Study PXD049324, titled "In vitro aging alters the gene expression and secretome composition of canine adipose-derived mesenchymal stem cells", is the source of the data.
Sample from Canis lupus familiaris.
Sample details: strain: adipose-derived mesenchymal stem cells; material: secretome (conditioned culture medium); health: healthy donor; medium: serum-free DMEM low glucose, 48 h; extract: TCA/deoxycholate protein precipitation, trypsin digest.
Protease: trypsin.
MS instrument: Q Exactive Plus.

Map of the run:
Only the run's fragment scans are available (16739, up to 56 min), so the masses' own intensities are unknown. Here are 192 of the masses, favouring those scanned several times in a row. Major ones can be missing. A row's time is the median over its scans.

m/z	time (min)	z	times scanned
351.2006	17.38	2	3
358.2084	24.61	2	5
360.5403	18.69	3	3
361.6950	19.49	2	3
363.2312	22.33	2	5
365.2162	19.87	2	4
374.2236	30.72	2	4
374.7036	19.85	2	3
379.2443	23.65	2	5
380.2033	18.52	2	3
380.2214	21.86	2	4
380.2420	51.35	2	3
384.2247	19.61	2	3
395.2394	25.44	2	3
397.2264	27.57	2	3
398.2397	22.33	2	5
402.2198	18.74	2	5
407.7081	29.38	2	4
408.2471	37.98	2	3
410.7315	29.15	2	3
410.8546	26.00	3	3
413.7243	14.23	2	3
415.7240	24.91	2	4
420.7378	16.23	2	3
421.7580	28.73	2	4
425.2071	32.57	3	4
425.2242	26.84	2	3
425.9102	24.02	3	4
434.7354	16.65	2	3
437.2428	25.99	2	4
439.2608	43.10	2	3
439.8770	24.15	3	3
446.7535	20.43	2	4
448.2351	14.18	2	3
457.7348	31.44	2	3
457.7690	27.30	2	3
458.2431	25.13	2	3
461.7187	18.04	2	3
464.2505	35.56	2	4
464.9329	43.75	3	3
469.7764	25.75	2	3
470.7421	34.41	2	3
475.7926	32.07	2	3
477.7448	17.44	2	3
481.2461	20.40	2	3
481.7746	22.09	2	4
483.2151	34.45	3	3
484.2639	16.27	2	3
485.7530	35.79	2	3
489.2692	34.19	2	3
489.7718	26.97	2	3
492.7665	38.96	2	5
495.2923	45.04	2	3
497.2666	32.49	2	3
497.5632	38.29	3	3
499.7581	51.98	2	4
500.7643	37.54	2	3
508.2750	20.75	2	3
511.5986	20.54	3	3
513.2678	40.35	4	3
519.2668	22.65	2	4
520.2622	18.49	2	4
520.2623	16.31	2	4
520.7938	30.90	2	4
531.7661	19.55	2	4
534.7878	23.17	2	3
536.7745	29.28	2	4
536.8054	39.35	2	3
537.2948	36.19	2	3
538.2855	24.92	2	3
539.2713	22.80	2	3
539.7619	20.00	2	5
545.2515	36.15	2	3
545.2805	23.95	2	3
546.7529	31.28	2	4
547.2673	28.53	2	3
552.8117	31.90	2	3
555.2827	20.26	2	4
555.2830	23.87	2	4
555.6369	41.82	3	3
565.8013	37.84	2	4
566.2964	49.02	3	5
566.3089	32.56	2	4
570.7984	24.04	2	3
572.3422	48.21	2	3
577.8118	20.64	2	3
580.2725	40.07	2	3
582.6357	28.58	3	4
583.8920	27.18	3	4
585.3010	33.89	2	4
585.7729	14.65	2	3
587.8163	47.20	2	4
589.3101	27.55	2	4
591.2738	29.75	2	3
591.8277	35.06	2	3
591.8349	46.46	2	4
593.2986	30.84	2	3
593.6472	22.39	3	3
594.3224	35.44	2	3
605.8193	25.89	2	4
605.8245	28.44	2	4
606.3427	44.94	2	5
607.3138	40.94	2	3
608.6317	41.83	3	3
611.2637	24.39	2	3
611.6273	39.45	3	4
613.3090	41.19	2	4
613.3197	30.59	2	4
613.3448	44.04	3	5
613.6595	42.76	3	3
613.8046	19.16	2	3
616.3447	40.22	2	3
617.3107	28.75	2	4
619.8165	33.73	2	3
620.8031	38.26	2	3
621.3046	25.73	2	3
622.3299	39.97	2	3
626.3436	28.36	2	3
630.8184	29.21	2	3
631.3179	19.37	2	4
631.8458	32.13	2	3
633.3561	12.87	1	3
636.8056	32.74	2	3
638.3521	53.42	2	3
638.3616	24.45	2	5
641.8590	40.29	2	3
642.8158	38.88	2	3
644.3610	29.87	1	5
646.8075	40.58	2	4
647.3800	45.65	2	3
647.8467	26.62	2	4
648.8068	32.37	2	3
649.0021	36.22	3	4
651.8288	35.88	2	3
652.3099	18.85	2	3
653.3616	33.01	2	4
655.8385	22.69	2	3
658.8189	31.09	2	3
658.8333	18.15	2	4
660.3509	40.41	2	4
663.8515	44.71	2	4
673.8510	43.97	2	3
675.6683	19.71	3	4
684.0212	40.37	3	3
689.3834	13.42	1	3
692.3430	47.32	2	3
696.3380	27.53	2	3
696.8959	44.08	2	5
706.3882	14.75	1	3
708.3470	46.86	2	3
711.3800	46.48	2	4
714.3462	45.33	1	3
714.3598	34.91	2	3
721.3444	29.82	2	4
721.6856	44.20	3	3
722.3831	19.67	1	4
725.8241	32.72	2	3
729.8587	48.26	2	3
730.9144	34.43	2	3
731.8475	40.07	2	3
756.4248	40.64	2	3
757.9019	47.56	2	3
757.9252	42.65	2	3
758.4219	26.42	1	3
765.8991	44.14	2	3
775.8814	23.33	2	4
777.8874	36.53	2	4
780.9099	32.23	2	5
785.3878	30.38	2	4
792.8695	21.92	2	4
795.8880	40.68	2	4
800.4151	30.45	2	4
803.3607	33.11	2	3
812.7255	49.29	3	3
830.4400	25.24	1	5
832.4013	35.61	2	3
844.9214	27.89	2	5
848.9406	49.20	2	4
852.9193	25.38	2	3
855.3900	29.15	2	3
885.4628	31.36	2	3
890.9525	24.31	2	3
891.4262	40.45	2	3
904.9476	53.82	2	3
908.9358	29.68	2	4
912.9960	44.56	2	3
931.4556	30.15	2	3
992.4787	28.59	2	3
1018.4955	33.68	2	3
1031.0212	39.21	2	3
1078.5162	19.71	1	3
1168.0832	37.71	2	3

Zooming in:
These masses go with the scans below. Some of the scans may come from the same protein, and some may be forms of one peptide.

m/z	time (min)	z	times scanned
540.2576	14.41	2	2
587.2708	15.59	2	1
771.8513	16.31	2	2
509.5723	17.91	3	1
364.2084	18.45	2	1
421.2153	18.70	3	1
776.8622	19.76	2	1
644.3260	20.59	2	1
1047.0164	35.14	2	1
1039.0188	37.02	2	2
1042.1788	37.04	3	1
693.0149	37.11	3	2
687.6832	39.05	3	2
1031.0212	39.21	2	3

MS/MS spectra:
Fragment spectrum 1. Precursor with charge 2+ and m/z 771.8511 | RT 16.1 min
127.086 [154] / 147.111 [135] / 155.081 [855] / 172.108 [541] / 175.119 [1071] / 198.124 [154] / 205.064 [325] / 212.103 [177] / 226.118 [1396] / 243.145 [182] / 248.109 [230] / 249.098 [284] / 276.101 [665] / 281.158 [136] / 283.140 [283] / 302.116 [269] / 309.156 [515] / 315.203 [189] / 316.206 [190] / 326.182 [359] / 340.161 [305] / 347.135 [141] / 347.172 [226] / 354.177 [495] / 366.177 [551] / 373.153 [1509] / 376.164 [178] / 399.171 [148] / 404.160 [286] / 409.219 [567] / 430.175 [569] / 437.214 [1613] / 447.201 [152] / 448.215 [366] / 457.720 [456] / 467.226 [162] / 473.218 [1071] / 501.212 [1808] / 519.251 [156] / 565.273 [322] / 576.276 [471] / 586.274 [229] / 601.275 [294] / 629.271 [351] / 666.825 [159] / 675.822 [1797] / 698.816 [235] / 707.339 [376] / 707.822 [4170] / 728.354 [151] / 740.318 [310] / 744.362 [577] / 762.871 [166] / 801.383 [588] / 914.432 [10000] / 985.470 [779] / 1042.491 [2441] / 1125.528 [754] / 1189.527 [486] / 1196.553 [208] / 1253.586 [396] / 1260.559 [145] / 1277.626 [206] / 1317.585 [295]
Peptide: GAPGAM(+15.99)GAP(+15.99)GPAGATGDR
ID confidence: probable
Could also be: n/a
Source protein: Collagen alpha-2(I) chain (COL1A2, O46392)
Fragment matches:
914.432: y(10)
707.822: y(16)^2
1042.491: y(12)
501.212: b(6)
675.822: y(16)-CH4SO^2
437.214: b(6)-CH4SO
373.153: internal-PGAM(+15.99)
226.118: b(3)
473.218: a(6)
175.119: y(1)
155.081: internal-PG
985.470: y(11)
1125.528: y(13)-CH4SO
276.101: internal-GAM(+15.99)
801.383: y(9)
744.362: y(8)
430.175: internal-PGAM(+15.99)G
354.177: b(5)
1189.527: y(13)
576.276: y(6)
457.720: y(10)^2
1253.586: y(15)-CH4SO
448.215: y(4)
326.182: a(5)
629.271: b(8)
205.064: internal-M(+15.99)G
565.273: b(8)-CH4SO
1317.585: y(15)
601.275: a(8)
283.140: b(4)
698.816: y(16)-H2O^2
467.226: internal-P(+15.99)GPAGA
519.251: y(5)
127.086: internal-PG-CO
198.124: a(3)
1260.559: y(14)

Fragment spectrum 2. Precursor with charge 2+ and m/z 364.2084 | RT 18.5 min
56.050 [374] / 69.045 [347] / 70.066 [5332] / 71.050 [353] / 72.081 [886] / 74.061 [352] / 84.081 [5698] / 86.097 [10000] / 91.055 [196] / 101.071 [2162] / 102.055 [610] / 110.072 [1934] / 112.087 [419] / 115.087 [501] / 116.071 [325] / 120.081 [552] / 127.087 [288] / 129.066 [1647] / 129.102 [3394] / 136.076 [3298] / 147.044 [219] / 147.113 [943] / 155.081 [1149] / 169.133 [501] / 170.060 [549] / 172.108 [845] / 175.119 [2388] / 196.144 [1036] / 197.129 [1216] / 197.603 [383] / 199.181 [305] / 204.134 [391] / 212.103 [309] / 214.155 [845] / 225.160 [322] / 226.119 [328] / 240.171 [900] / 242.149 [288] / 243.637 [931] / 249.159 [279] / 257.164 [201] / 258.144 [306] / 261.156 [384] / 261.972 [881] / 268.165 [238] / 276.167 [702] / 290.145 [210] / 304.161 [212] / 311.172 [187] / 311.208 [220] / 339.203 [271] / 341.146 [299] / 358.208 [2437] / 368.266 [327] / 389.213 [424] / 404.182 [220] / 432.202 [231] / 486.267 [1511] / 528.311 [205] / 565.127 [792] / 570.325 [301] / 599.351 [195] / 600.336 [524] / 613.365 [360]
Peptide: GAAGIPGGK
ID confidence: confident
Could also be: n/a
Source protein: Collagen alpha-2(I) chain (COL1A2, O46392)
Fragment matches:
86.097: Imm-L/I
84.081: Imm-K-NH3
70.066: Imm-P
129.102: y(1)-H2O
358.208: y(4)
101.071: a(2)
129.066: b(2)
147.113: y(1)
172.108: a(3)
204.134: y(2)
261.156: y(3)
212.103: internal-PGG
242.149: internal-AGI
339.203: internal-AGIP
268.165: internal-GIP
528.311: y(6)
599.351: y(7)

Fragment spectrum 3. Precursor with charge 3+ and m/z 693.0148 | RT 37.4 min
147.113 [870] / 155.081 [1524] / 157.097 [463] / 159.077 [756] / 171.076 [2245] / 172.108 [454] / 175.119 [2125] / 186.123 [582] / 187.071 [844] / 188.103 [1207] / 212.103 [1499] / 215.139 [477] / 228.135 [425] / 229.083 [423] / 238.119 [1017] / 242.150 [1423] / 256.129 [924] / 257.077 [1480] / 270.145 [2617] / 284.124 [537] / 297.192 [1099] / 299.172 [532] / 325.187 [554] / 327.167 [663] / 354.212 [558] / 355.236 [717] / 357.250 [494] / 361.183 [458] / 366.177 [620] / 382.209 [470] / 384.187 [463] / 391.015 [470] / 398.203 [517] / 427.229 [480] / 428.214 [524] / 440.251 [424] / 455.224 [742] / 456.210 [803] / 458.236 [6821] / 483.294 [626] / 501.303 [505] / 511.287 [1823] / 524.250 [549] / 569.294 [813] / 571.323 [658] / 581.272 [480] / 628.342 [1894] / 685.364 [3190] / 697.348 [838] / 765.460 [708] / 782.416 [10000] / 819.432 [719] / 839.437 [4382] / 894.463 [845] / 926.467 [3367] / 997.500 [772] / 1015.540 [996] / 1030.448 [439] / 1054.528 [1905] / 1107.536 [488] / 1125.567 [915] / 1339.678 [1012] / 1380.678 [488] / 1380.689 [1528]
Peptide: GEP(+15.99)GVLGAPGTAGASGPGGLPGER
ID confidence: likely
Could also be: n/a
Source protein: Collagen alpha-2(I) chain (COL1A2, O46392), if the peptide is right
Fragment matches:
782.416: y(8)
458.236: y(4)
839.437: y(9)
926.467: y(10)
685.364: y(7)
270.145: internal-P(+15.99)GV
171.076: internal-P(+15.99)G
175.119: y(1)
1054.528: y(12)
628.342: y(6)
511.287: internal-P(+15.99)GVLGA
1380.689: y(16)
155.081: internal-PG
212.103: internal-GPG
242.150: internal-LGA
238.119: internal-PGT-H2O
256.129: internal-PGT
1125.567: y(13)
187.071: b(2)
697.348: b(8)
569.294: b(6)
456.210: b(5)
997.500: y(11)
159.077: a(2)
455.224: y(10)-NH3^2
327.167: internal-APGT
571.323: y(5)
325.187: internal-PGGL
284.124: internal-PGE
428.214: a(5)
157.097: internal-GV
384.187: internal-PGTAG
361.183: y(3)
228.135: internal-GGL
440.251: internal-P(+15.99)GVLG

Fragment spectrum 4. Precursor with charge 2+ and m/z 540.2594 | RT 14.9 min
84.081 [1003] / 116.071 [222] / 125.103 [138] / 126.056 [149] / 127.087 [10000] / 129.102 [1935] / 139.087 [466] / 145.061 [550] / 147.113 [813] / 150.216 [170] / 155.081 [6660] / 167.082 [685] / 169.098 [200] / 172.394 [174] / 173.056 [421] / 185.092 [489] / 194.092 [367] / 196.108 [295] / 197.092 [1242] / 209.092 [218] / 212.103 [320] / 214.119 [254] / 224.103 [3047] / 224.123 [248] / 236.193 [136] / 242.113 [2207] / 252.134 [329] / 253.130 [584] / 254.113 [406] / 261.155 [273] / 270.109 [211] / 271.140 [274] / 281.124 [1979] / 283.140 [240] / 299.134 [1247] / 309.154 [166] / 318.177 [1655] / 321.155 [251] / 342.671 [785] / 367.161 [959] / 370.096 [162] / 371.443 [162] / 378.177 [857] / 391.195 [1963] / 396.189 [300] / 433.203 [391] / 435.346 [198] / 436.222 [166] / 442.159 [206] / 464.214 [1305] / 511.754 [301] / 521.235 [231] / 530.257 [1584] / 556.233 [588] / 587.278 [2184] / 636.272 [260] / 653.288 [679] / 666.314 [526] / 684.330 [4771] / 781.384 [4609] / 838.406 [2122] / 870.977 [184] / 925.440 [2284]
Peptide: GPSGPPGPDGNK
ID confidence: confident
Could also be: n/a
Source protein: Collagen alpha-2(I) chain (COL1A2, O46392)
Fragment matches:
127.087: a(2)
155.081: b(2)
684.330: y(7)
781.384: y(8)
224.103: b(3)-H2O
925.440: y(10)
242.113: b(3)
587.278: y(6)
838.406: y(9)
281.124: b(4)-H2O
391.195: y(8)^2
129.102: y(1)-H2O
318.177: y(3)
530.257: y(5)
464.214: internal-PPGPD
299.134: b(4)
84.081: Imm-K-NH3
367.161: internal-PGPD
378.177: b(5)-H2O
147.113: y(1)
342.671: y(7)^2
167.082: internal-PS-H2O
145.061: internal-SG
666.314: y(7)-H2O
185.092: internal-PS
173.056: internal-DG
433.203: y(4)
252.134: internal-GPP
511.754: y(11)^2
396.189: b(5)
271.140: a(4)
261.155: y(2)
214.119: a(3)
521.235: internal-PPGPDG
270.109: internal-GPD
436.222: internal-PSGPP
309.154: internal-GPPG

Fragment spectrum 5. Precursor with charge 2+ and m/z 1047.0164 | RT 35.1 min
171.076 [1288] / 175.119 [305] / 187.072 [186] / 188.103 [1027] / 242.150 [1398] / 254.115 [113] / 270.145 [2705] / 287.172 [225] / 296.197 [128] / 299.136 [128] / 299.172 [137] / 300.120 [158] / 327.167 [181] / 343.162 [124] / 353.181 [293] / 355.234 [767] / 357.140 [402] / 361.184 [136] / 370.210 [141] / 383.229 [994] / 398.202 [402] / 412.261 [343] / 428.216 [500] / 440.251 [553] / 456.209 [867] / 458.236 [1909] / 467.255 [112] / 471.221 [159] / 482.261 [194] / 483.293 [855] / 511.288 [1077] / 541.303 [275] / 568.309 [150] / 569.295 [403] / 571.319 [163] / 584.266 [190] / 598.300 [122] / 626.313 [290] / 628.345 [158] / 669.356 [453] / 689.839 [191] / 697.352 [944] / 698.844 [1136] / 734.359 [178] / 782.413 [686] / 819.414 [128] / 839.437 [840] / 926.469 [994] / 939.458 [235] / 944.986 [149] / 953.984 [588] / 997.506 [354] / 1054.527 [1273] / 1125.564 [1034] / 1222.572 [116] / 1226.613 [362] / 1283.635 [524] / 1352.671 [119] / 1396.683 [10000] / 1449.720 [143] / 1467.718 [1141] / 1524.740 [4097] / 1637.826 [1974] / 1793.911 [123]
Peptide: GEP(+15.99)GVLGAP(+15.99)GTAGASGPGGLPGER
ID confidence: probable
Could also be: n/a
Source protein: Collagen alpha-2(I) chain (COL1A2, O46392)
Fragment matches:
1396.683: y(16)
1524.740: y(18)
270.145: internal-P(+15.99)GV
1637.826: y(19)
458.236: y(4)
242.150: internal-LGA
171.076: internal-P(+15.99)G
1054.527: y(12)
1467.718: y(17)
698.844: y(16)^2
511.288: internal-P(+15.99)GVLGA
1125.564: y(13)
383.229: internal-P(+15.99)GVL
926.469: y(10)
697.352: b(8)
456.209: b(5)
839.437: y(9)
782.413: y(8)
953.984: y(22)^2
440.251: internal-P(+15.99)GVLG
1283.635: y(15)
428.216: a(5)
669.356: a(8)
569.295: b(6)
357.140: b(4)
1226.613: y(14)
997.506: y(11)
175.119: y(1)
626.313: b(7)
689.839: y(16)-H2O^2
187.072: b(2)
734.359: y(17)^2
571.319: y(5)
471.221: internal-P(+15.99)GTAGA
628.345: y(6)
300.120: b(3)
944.986: y(22)-H2O^2
1449.720: y(17)-H2O
361.184: y(3)
819.414: y(19)^2
299.136: internal-GAP(+15.99)G
343.162: internal-AP(+15.99)GT
1793.911: y(21)

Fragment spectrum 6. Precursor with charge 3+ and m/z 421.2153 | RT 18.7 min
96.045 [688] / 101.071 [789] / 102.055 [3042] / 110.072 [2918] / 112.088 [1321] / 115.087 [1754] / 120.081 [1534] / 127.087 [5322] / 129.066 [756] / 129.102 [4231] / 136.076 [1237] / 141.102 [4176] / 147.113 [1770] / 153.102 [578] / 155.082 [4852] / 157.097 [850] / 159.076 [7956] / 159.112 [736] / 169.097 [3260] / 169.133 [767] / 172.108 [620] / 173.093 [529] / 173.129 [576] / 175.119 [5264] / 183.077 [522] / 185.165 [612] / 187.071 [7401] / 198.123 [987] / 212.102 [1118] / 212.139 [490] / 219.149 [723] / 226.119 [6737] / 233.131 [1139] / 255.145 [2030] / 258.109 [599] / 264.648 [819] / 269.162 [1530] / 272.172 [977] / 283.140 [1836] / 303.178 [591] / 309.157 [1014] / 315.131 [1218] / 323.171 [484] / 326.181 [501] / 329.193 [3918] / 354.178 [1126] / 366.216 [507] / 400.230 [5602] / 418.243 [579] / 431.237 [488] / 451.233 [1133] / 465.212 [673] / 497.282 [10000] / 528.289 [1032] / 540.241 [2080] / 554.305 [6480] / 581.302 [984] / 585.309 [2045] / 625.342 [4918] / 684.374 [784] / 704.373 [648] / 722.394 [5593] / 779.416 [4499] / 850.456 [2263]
Peptide: GEAGPAGPAGPAGPR
ID confidence: confident
Could also be: n/a
Source protein: Collagen alpha-2(I) chain (COL1A2, O46392)
Fragment matches:
497.282: y(5)
159.076: a(2)
187.071: b(2)
226.119: internal-AGP
554.305: y(6)
400.230: y(4)
722.394: y(8)
127.087: internal-GP-CO
175.119: y(1)
625.342: y(7)
155.082: internal-GP
779.416: y(9)
141.102: internal-PA-CO
329.193: y(3)
169.097: internal-PA
102.055: Imm-E
850.456: y(10)
540.241: b(7)
255.145: y(2)-NH3
283.140: internal-GPAG
112.088: Imm-R-NH3
315.131: b(4)
451.233: internal-PAGPAG
272.172: y(2)
101.071: internal-AG-CO
129.066: internal-AG
465.212: b(6)-H2O
258.109: b(3)
323.171: internal-PAGP

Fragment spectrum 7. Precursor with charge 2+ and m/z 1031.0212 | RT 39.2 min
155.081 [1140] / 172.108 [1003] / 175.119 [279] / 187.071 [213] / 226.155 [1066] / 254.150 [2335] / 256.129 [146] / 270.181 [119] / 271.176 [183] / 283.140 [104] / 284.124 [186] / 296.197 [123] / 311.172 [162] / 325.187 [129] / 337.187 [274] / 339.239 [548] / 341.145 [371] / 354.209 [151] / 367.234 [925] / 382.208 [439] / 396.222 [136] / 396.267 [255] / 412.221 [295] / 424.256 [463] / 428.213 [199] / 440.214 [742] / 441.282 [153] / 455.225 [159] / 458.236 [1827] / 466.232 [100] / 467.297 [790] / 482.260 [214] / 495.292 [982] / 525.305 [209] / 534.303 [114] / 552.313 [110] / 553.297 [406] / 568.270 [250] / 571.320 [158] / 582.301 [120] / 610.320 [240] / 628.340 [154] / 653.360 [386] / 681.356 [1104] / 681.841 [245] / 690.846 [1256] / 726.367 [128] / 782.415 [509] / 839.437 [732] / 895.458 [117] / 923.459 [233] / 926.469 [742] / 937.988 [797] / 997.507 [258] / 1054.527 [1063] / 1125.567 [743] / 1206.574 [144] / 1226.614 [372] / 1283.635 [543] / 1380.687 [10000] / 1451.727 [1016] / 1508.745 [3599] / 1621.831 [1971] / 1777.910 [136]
Compared with scan 5, the neutral mass is about 31.99 Da lighter. Shared peaks include scan 5's y(8), y(9), y(10), y(11), y(12), y(13), y(14) and y(15). Shifted by that mass, divided by the ion's charge: scan 5's y(22)^2 to 937.988.
Peptide: GEPGVLGAPGTAGASGPGGLPGER
ID confidence: confident
Could also be: n/a
Source protein: Collagen alpha-2(I) chain (COL1A2, O46392)
Fragment matches:
1380.687: y(16)
1508.745: y(18)
254.150: internal-PGV
1621.831: y(19)
458.236: y(4)
690.846: y(16)^2
155.081: internal-PG
681.356: b(8)
1054.527: y(12)
1451.727: y(17)
495.292: internal-PGVLGA
367.234: internal-PGVL
937.988: y(22)^2
1125.567: y(13)
440.214: b(5)
926.469: y(10)
839.437: y(9)
1283.635: y(15)
782.415: y(8)
424.256: internal-PGVLG
553.297: b(6)
653.360: a(8)
1226.614: y(14)
341.145: b(4)
412.221: a(5)
175.119: y(1)
997.507: y(11)
681.841: y(16)-H2O^2
610.320: b(7)
187.071: b(2)
525.305: a(6)
284.124: b(3)
455.225: internal-PGTAGA
571.320: y(5)
628.340: y(6)
256.129: a(3)
1777.910: y(21)
325.187: internal-PGGL
726.367: y(17)^2
270.181: internal-GVL
283.140: internal-GAPG

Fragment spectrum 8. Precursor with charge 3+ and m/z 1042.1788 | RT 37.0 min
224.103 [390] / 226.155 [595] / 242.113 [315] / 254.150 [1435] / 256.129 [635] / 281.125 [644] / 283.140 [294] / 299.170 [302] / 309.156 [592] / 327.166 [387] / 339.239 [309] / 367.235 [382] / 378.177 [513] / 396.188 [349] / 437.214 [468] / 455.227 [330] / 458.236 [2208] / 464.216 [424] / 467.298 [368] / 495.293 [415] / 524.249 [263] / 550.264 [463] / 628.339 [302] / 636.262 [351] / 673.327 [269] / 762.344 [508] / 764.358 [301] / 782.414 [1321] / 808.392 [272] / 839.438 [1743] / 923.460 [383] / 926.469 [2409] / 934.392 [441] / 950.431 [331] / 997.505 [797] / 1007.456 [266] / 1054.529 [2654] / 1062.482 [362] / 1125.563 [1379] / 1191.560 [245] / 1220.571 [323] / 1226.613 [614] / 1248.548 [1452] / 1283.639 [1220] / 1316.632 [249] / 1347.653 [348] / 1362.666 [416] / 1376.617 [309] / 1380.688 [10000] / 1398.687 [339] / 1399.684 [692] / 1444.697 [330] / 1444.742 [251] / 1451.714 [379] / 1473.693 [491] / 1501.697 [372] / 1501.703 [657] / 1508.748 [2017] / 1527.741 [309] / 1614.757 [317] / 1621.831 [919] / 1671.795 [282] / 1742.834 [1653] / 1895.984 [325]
Peptide: GPSGPPGPDGN(+0.98)KGEPGVLGAPGTAGASGPGGLPGER picked at isotope +2
ID confidence: probable
Could also be: n/a
Source protein: Collagen alpha-2(I) chain (COL1A2, O46392)
Fragment matches:
1380.688: y(16)
1054.529: y(12)
926.469: y(10)
458.236: y(4)
1508.748: y(18)
839.438: y(9)
1742.834: b(20)
1248.548: b(14)
254.150: internal-PGV
1125.563: y(13)
782.414: y(8)
1283.639: y(15)
1621.831: y(19)
997.505: y(11)
281.125: b(4)-H2O
256.129: internal-PGT
1226.613: y(14)
309.156: internal-GPPG
378.177: b(5)-H2O
762.344: b(9)
1473.693: a(17)
550.264: b(7)
934.392: b(11)
464.216: internal-PPGPD
1362.666: y(16)-H2O
495.293: internal-PGVLGA
224.103: b(3)-H2O
327.166: internal-APGT
367.235: internal-PGVL
1451.714: y(17)
1501.697: b(17)
1062.482: b(12)
396.188: b(5)
455.227: y(10)-NH3^2
242.113: b(3)
628.339: y(6)
283.140: internal-GAPG
1671.795: b(19)

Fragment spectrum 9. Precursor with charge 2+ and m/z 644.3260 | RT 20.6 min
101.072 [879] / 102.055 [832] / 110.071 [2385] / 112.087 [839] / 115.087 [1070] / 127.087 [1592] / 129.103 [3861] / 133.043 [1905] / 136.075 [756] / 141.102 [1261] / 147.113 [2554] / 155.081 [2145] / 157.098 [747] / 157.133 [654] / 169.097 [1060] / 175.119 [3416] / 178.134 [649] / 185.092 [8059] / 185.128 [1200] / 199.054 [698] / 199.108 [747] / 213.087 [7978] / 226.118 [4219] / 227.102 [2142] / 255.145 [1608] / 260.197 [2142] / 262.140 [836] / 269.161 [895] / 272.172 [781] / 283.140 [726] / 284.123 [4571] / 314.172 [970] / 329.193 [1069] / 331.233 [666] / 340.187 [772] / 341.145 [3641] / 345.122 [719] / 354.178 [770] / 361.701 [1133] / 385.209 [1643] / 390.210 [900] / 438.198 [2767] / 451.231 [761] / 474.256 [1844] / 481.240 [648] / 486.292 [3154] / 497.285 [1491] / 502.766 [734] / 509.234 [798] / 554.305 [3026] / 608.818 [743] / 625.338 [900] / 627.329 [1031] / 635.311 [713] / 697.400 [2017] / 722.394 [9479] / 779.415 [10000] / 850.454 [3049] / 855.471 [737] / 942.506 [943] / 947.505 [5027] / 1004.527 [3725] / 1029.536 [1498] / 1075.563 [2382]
Against scan 6, the neutral mass is about 26.01 Da heavier. Shared peaks include scan 6's y(2), y(3), y(5), y(6), y(7), y(8), y(9) and y(10). Moved by the same mass: scan 6's b(2) to 213.087, b(3) to 284.123, b(4) to 341.145.
Peptide: (+26.02)-GEAGPAGPAGPAGPR
ID confidence: probable
Could also be: n/a
Source protein: Collagen alpha-2(I) chain (COL1A2, O46392)
Fragment matches:
779.415: y(9)
722.394: y(8)
185.092: a(2)
213.087: b(2)
947.505: y(11)
284.123: b(3)
226.118: internal-AGP
1004.527: y(12)
341.145: b(4)
175.119: y(1)
850.454: y(10)
554.305: y(6)
438.198: b(5)
1075.563: y(13)
155.081: internal-GP
474.256: y(11)^2
255.145: y(2)-NH3
127.087: internal-GP-CO
497.285: y(5)
141.102: internal-PA-CO
361.701: y(8)^2
329.193: y(3)
169.097: internal-PA
390.210: y(9)^2
625.338: y(7)
112.087: Imm-R-NH3
102.055: Imm-E
509.234: b(6)
272.172: y(2)
451.231: internal-PAGPAG
502.766: y(12)^2
283.140: internal-GPAG
481.240: a(6)

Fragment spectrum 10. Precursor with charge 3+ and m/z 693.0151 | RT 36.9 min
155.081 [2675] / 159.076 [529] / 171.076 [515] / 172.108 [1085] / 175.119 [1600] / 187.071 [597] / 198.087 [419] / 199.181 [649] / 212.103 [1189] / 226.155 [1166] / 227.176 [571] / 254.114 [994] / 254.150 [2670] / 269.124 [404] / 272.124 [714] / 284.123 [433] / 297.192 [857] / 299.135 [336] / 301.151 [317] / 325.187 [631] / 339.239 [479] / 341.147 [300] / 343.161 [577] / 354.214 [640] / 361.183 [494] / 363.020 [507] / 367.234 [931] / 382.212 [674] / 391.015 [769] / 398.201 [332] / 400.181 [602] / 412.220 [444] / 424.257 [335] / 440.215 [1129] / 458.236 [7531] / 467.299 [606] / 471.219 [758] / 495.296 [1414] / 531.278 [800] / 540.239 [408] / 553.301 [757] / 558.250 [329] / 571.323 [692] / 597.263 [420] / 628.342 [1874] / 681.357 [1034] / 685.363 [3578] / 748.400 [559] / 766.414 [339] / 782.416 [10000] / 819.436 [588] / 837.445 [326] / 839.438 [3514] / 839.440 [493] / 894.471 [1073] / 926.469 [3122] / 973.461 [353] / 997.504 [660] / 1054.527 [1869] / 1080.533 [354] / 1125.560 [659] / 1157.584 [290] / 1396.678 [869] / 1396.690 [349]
Relative to scan 5, this peptide measures about 15.99 Da lighter. Shared peaks include that scan's y(6), y(8), y(9), y(10), y(11), y(12), y(13) and y(16). Moved by the same mass: that scan's b(3) to 284.123, b(4) to 341.147, b(5) to 440.215, b(6) to 553.301, b(8) to 681.357.
Peptide: GEPGVLGAP(+15.99)GTAGASGPGGLPGER
ID confidence: likely
Could also be: n/a
Source protein: Collagen alpha-2(I) chain (COL1A2, O46392), if the peptide is right
Fragment matches:
782.416: y(8)
458.236: y(4)
685.363: y(7)
839.438: y(9)
926.469: y(10)
155.081: internal-PG
254.150: internal-PGV
628.342: y(6)
1054.527: y(12)
175.119: y(1)
495.296: internal-PGVLGA
212.103: internal-GPG
440.215: b(5)
681.357: b(8)
254.114: internal-P(+15.99)GT-H2O
367.234: internal-PGVL
1396.678: y(16)
471.219: internal-P(+15.99)GTAGA
553.301: b(6)
272.124: internal-P(+15.99)GT
571.323: y(5)
997.504: y(11)
1125.560: y(13)
325.187: internal-PGGL
400.181: internal-P(+15.99)GTAG
187.071: b(2)
343.161: internal-AP(+15.99)GT
159.076: a(2)
171.076: internal-P(+15.99)G
361.183: y(3)
412.220: a(5)
284.123: b(3)
269.124: internal-GPGG
1080.533: b(13)
299.135: internal-GAP(+15.99)G
424.257: internal-PGVLG
301.151: internal-TAGA
341.147: b(4)

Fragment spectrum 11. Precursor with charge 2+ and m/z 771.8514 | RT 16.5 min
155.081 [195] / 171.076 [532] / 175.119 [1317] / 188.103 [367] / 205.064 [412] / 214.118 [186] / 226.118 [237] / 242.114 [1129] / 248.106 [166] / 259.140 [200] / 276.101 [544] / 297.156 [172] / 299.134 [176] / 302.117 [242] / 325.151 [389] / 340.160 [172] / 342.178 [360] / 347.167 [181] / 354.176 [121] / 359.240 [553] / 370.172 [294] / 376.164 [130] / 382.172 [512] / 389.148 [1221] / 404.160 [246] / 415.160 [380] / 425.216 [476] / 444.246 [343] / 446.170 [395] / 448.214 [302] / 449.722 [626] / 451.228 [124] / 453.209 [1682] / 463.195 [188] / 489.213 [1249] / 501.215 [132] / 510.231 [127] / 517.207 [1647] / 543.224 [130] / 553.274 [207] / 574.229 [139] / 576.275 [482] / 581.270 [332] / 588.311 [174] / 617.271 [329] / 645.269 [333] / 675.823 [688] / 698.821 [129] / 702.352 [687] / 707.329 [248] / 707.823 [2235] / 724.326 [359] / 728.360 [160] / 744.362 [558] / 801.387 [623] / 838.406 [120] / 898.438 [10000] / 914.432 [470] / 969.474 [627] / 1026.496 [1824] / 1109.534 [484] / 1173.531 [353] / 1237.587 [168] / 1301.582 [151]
The same precursor as scan 1 and at about the same time. A modification may sit on another residue here, which would move the fragments between the two sites. Shared peaks include that scan's y(1), y(4), y(6), y(8), y(9) and y(16)^2.
Peptide: GAP(+15.99)GAM(+15.99)GAPGPAGATGDR
ID confidence: probable
Could also be: n/a
Source protein: Collagen alpha-2(I) chain (COL1A2, O46392)
Fragment matches:
898.438: y(10)
707.823: y(16)^2
1026.496: y(12)
453.209: b(6)-CH4SO
517.207: b(6)
175.119: y(1)
489.213: a(6)
389.148: internal-P(+15.99)GAM(+15.99)
242.114: b(3)
675.823: y(16)-CH4SO^2
969.474: y(11)
449.722: y(10)^2
801.387: y(9)
744.362: y(8)
276.101: internal-GAM(+15.99)
171.076: internal-P(+15.99)G
1109.534: y(13)-CH4SO
576.275: y(6)
205.064: internal-M(+15.99)G
446.170: internal-P(+15.99)GAM(+15.99)G
342.178: a(5)
1173.531: y(13)
645.269: b(8)
581.270: b(8)-CH4SO
617.271: a(8)
448.214: y(4)
370.172: b(5)
226.118: internal-GAP
155.081: internal-PG
214.118: a(3)
347.167: y(3)
299.134: b(4)
297.156: internal-PAGA
1237.587: y(15)-CH4SO
1301.582: y(15)
574.229: b(7)
698.821: y(16)-H2O^2
510.231: b(7)-CH4SO
451.228: internal-PGPAGA

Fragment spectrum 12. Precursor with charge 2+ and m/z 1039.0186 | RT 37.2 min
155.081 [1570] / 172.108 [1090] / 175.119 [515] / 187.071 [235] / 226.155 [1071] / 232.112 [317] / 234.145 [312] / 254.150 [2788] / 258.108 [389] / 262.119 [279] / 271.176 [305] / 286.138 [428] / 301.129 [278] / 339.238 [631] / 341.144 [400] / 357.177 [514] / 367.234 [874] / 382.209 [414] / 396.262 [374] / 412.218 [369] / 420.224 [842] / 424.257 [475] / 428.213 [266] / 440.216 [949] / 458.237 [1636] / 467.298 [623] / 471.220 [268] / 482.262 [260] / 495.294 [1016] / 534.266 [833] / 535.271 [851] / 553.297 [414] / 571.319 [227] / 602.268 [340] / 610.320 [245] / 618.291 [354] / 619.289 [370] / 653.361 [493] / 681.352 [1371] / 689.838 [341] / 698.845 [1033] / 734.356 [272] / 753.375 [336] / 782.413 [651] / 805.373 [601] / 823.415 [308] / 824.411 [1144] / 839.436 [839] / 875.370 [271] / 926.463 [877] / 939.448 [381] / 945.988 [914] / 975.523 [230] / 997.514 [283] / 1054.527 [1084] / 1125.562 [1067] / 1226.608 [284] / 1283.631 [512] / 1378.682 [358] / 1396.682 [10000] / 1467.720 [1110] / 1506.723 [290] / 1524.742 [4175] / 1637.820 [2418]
Relative to scan 5, this peptide measures about 16.00 Da lighter. Shared peaks include that scan's y(14), y(15), y(16), y(16)^2, y(17), y(17)^2, y(18) and y(19). Moved by the same mass: that scan's b(4) to 341.144, b(5) to 440.216, b(6) to 553.297, b(7) to 610.320, b(8) to 681.352.
Peptide: GEPGVLGAP(+15.99)GTAGASGPGGLPGER
ID confidence: probable
Could also be: n/a
Source protein: Collagen alpha-2(I) chain (COL1A2, O46392)
Fragment matches:
1396.682: y(16)
1524.742: y(18)
254.150: internal-PGV
1637.820: y(19)
458.237: y(4)
155.081: internal-PG
681.352: b(8)
1467.720: y(17)
1054.527: y(12)
1125.562: y(13)
698.845: y(16)^2
495.294: internal-PGVLGA
440.216: b(5)
945.988: y(22)^2
926.463: y(10)
367.234: internal-PGVL
839.436: y(9)
782.413: y(8)
175.119: y(1)
1283.631: y(15)
653.361: a(8)
424.257: internal-PGVLG
553.297: b(6)
341.144: b(4)
412.218: a(5)
1378.682: y(16)-H2O
689.838: y(16)-H2O^2
1506.723: b(19)
1226.608: y(14)
997.514: y(11)
734.356: y(17)^2
471.220: internal-P(+15.99)GTAGA
610.320: b(7)
187.071: b(2)
571.319: y(5)

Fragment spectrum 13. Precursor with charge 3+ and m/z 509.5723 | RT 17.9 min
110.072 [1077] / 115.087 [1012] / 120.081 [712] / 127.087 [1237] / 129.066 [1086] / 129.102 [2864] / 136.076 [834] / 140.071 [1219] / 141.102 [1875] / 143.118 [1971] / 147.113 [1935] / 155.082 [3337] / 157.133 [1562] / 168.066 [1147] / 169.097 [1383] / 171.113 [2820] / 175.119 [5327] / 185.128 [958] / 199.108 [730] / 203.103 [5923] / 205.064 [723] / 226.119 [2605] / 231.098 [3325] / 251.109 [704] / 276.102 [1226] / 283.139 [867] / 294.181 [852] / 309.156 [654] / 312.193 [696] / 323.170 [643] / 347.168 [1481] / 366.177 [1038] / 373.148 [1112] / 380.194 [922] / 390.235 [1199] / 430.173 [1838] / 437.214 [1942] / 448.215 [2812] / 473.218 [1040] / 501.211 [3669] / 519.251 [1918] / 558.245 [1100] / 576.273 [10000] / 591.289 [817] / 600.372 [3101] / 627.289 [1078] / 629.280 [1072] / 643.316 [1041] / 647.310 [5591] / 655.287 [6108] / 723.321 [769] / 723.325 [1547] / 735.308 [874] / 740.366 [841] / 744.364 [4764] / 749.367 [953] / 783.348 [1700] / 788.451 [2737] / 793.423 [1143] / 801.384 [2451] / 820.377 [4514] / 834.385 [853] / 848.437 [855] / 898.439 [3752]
Compared with scan 1, the neutral mass is about 15.99 Da lighter. The peaks in common include scan 1's b(4), b(6), y(1), y(4), y(5), y(6), y(8) and y(9). Moved by the same mass: scan 1's y(10) to 898.439.
Peptide: GAPGAM(+15.99)GAPGPAGATGDR
ID confidence: confident
Could also be: n/a
Source protein: Collagen alpha-2(I) chain (COL1A2, O46392)
Fragment matches:
576.273: y(6)
647.310: y(7)
175.119: y(1)
744.364: y(8)
898.439: y(10)
501.211: b(6)
448.215: y(4)
226.119: b(3)
801.384: y(9)
437.214: b(6)-CH4SO
519.251: y(5)
430.173: internal-PGAM(+15.99)G
783.348: b(10)
347.168: y(3)
276.102: internal-GAM(+15.99)
129.066: b(2)
473.218: a(6)
380.194: internal-PGPAG
283.139: b(4)
323.170: internal-APGP

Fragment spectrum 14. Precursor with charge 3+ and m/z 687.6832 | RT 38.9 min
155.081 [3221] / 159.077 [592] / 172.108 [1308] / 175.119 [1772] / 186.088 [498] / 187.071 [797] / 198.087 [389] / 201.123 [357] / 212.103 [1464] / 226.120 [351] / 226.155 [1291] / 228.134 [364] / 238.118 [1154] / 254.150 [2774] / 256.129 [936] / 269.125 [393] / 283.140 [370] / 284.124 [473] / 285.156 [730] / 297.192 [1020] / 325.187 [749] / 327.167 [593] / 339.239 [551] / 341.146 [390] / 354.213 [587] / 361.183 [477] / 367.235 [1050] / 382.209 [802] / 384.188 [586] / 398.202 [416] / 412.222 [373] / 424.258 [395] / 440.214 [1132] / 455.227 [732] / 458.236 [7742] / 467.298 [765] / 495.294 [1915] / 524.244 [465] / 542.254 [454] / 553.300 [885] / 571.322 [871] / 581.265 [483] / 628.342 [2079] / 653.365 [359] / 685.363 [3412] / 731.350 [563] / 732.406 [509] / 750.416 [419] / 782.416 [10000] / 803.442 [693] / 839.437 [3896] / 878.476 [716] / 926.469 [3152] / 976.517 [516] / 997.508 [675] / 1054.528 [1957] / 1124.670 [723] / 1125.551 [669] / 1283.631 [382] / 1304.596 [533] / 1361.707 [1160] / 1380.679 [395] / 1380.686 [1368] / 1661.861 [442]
Same neutral mass as scan 7, at another charge and at about the same time. Shared peaks include that scan's y(6), y(8), y(9), y(10), y(11), y(12), y(15) and y(16).
Peptide: GEPGVLGAPGTAGASGPGGLPGER
ID confidence: confident
Could also be: n/a
Source protein: Collagen alpha-2(I) chain (COL1A2, O46392)
Fragment matches:
782.416: y(8)
458.236: y(4)
839.437: y(9)
685.363: y(7)
155.081: internal-PG
926.469: y(10)
254.150: internal-PGV
628.342: y(6)
1054.528: y(12)
495.294: internal-PGVLGA
175.119: y(1)
212.103: internal-GPG
1380.686: y(16)
440.214: b(5)
367.235: internal-PGVL
256.129: a(3)
553.300: b(6)
571.322: y(5)
187.071: b(2)
325.187: internal-PGGL
455.227: y(10)-NH3^2
997.508: y(11)
327.167: internal-APGT
159.077: a(2)
384.188: internal-PGTAG
361.183: y(3)
284.124: b(3)
424.258: internal-PGVLG
269.125: internal-GPGG
341.146: b(4)
1283.631: y(15)
412.222: a(5)
283.140: internal-GAPG
228.134: internal-GGL
226.120: internal-GAP

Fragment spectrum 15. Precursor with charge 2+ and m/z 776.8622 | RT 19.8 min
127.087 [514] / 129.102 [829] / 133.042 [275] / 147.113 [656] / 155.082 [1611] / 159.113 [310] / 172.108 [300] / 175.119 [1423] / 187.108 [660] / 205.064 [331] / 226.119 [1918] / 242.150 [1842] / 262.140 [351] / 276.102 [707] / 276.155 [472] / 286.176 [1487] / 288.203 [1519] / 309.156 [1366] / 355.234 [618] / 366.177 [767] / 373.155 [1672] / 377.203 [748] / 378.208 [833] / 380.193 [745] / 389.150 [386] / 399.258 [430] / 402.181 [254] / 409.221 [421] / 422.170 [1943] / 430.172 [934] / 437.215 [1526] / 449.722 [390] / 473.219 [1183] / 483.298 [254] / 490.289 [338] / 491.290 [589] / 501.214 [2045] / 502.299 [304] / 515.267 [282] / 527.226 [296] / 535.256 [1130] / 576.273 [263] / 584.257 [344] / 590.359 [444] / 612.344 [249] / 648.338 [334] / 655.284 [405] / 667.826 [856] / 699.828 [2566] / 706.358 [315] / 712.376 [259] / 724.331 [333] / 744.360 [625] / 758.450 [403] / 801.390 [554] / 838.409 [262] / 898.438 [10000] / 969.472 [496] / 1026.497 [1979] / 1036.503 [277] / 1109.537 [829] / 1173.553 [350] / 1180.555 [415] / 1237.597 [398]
Relative to scan 11, the neutral mass is about 10.02 Da heavier. Recurring here: that scan's y(1), y(6), y(8), y(9), y(10), y(10)^2, y(11) and y(12). Shifted by that mass: scan 11's b(4) to 309.156, b(5) to 380.193, b(6) to 527.226, b(7) to 584.257, b(8) to 655.284.
Peptide: (+26.02)-GAPGAM(+15.99)GAPGPAGATGDR
ID confidence: probable
Could also be: n/a
Source protein: Collagen alpha-2(I) chain (COL1A2, O46392)
Fragment matches:
898.438: y(10)
699.828: y(16)^2
501.214: internal-PGAM(+15.99)GA
1026.497: y(12)
226.119: internal-APG
373.155: internal-PGAM(+15.99)
155.082: b(2)
175.119: y(1)
309.156: b(4)
430.172: internal-PGAM(+15.99)G
667.826: y(16)-CH4SO^2
1109.537: y(13)-CH4SO
380.193: b(5)
276.102: internal-GAM(+15.99)
744.360: y(8)
801.390: y(9)
127.087: a(2)
969.472: y(11)
655.284: b(8)
1237.597: y(15)-CH4SO
449.722: y(10)^2
584.257: b(7)
205.064: internal-M(+15.99)G
527.226: b(6)
576.273: y(6)

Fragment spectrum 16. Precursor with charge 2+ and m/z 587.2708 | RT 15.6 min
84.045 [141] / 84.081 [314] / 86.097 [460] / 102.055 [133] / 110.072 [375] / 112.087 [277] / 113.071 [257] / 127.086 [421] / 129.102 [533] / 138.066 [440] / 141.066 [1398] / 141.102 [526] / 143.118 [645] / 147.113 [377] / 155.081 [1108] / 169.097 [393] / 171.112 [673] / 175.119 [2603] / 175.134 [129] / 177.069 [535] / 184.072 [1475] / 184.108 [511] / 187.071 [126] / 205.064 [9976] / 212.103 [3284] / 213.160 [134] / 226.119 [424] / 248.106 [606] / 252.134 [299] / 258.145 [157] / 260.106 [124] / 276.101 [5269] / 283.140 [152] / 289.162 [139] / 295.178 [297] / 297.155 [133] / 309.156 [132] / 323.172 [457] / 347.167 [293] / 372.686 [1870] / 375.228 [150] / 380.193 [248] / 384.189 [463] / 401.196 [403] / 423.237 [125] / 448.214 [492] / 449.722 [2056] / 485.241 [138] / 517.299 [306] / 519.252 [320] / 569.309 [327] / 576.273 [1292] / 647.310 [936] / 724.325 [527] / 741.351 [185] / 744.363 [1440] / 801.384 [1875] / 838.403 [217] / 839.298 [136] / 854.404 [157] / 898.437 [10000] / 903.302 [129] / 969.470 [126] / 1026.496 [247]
Against scan 13, this peptide measures about 353.17 Da lighter. Recurring here: that scan's y(3), y(4), y(5), y(6), y(7), y(8), y(9) and y(10).
Peptide: M(+15.99)GAPGPAGATGDR
ID confidence: confident
Could also be: n/a
Source protein: Collagen alpha-2(I) chain (COL1A2, O46392)
Fragment matches:
898.437: y(10)
205.064: b(2)
276.101: b(3)
212.103: b(3)-CH4SO
175.119: y(1)
449.722: y(10)^2
801.384: y(9)
372.686: y(8)^2
744.363: y(8)
141.066: b(2)-CH4SO
576.273: y(6)
155.081: internal-PG
647.310: y(7)
248.106: a(3)
177.069: a(2)
141.102: internal-AP-CO
448.214: y(4)
323.172: internal-APGP
226.119: internal-GAP
127.086: internal-PG-CO
401.196: y(9)^2
169.097: internal-AP
519.252: y(5)
252.134: internal-PGP
347.167: y(3)
112.087: Imm-R-NH3
380.193: internal-PGPAG
1026.496: y(12)
283.140: internal-GAPG
485.241: y(11)^2
297.155: internal-PAGA
309.156: b(4)-CH4SO
969.470: y(11)

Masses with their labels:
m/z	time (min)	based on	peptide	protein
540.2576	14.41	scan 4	GPSGPPGPDGNK	COL1A2
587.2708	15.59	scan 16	M(+15.99)GAPGPAGATGDR	COL1A2
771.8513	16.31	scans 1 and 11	GAPGAM(+15.99)GAP(+15.99)GPAGATGDR	COL1A2
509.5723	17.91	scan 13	GAPGAM(+15.99)GAPGPAGATGDR	COL1A2
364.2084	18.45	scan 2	GAAGIPGGK	COL1A2
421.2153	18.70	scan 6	GEAGPAGPAGPAGPR	COL1A2
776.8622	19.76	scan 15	(+26.02)-GAPGAM(+15.99)GAPGPAGATGDR	COL1A2
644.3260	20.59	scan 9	(+26.02)-GEAGPAGPAGPAGPR	COL1A2
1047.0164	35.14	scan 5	GEP(+15.99)GVLGAP(+15.99)GTAGASGPGGLPGER	COL1A2
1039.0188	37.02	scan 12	GEPGVLGAP(+15.99)GTAGASGPGGLPGER	COL1A2
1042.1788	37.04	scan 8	GPSGPPGPDGN(+0.98)KGEPGVLGAPGTAGASGPGGLPGER picked at isotope +2	COL1A2
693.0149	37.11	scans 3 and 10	GEPGVLGAP(+15.99)GTAGASGPGGLPGER (uncertain)	COL1A2, if the peptide is right
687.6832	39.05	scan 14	GEPGVLGAPGTAGASGPGGLPGER	COL1A2
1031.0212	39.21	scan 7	GEPGVLGAPGTAGASGPGGLPGER	COL1A2

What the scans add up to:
- Scans 1, 2, 4, 5, 6, 7, 8, 9, 11, 12, 13, 14, 15 and 16: 7 peptides of Collagen alpha-2(I) chain (COL1A2, O46392). These scans cover residues 610-654 and 676-708 of its 1366 residues. Scans 3 and 10 may belong here too.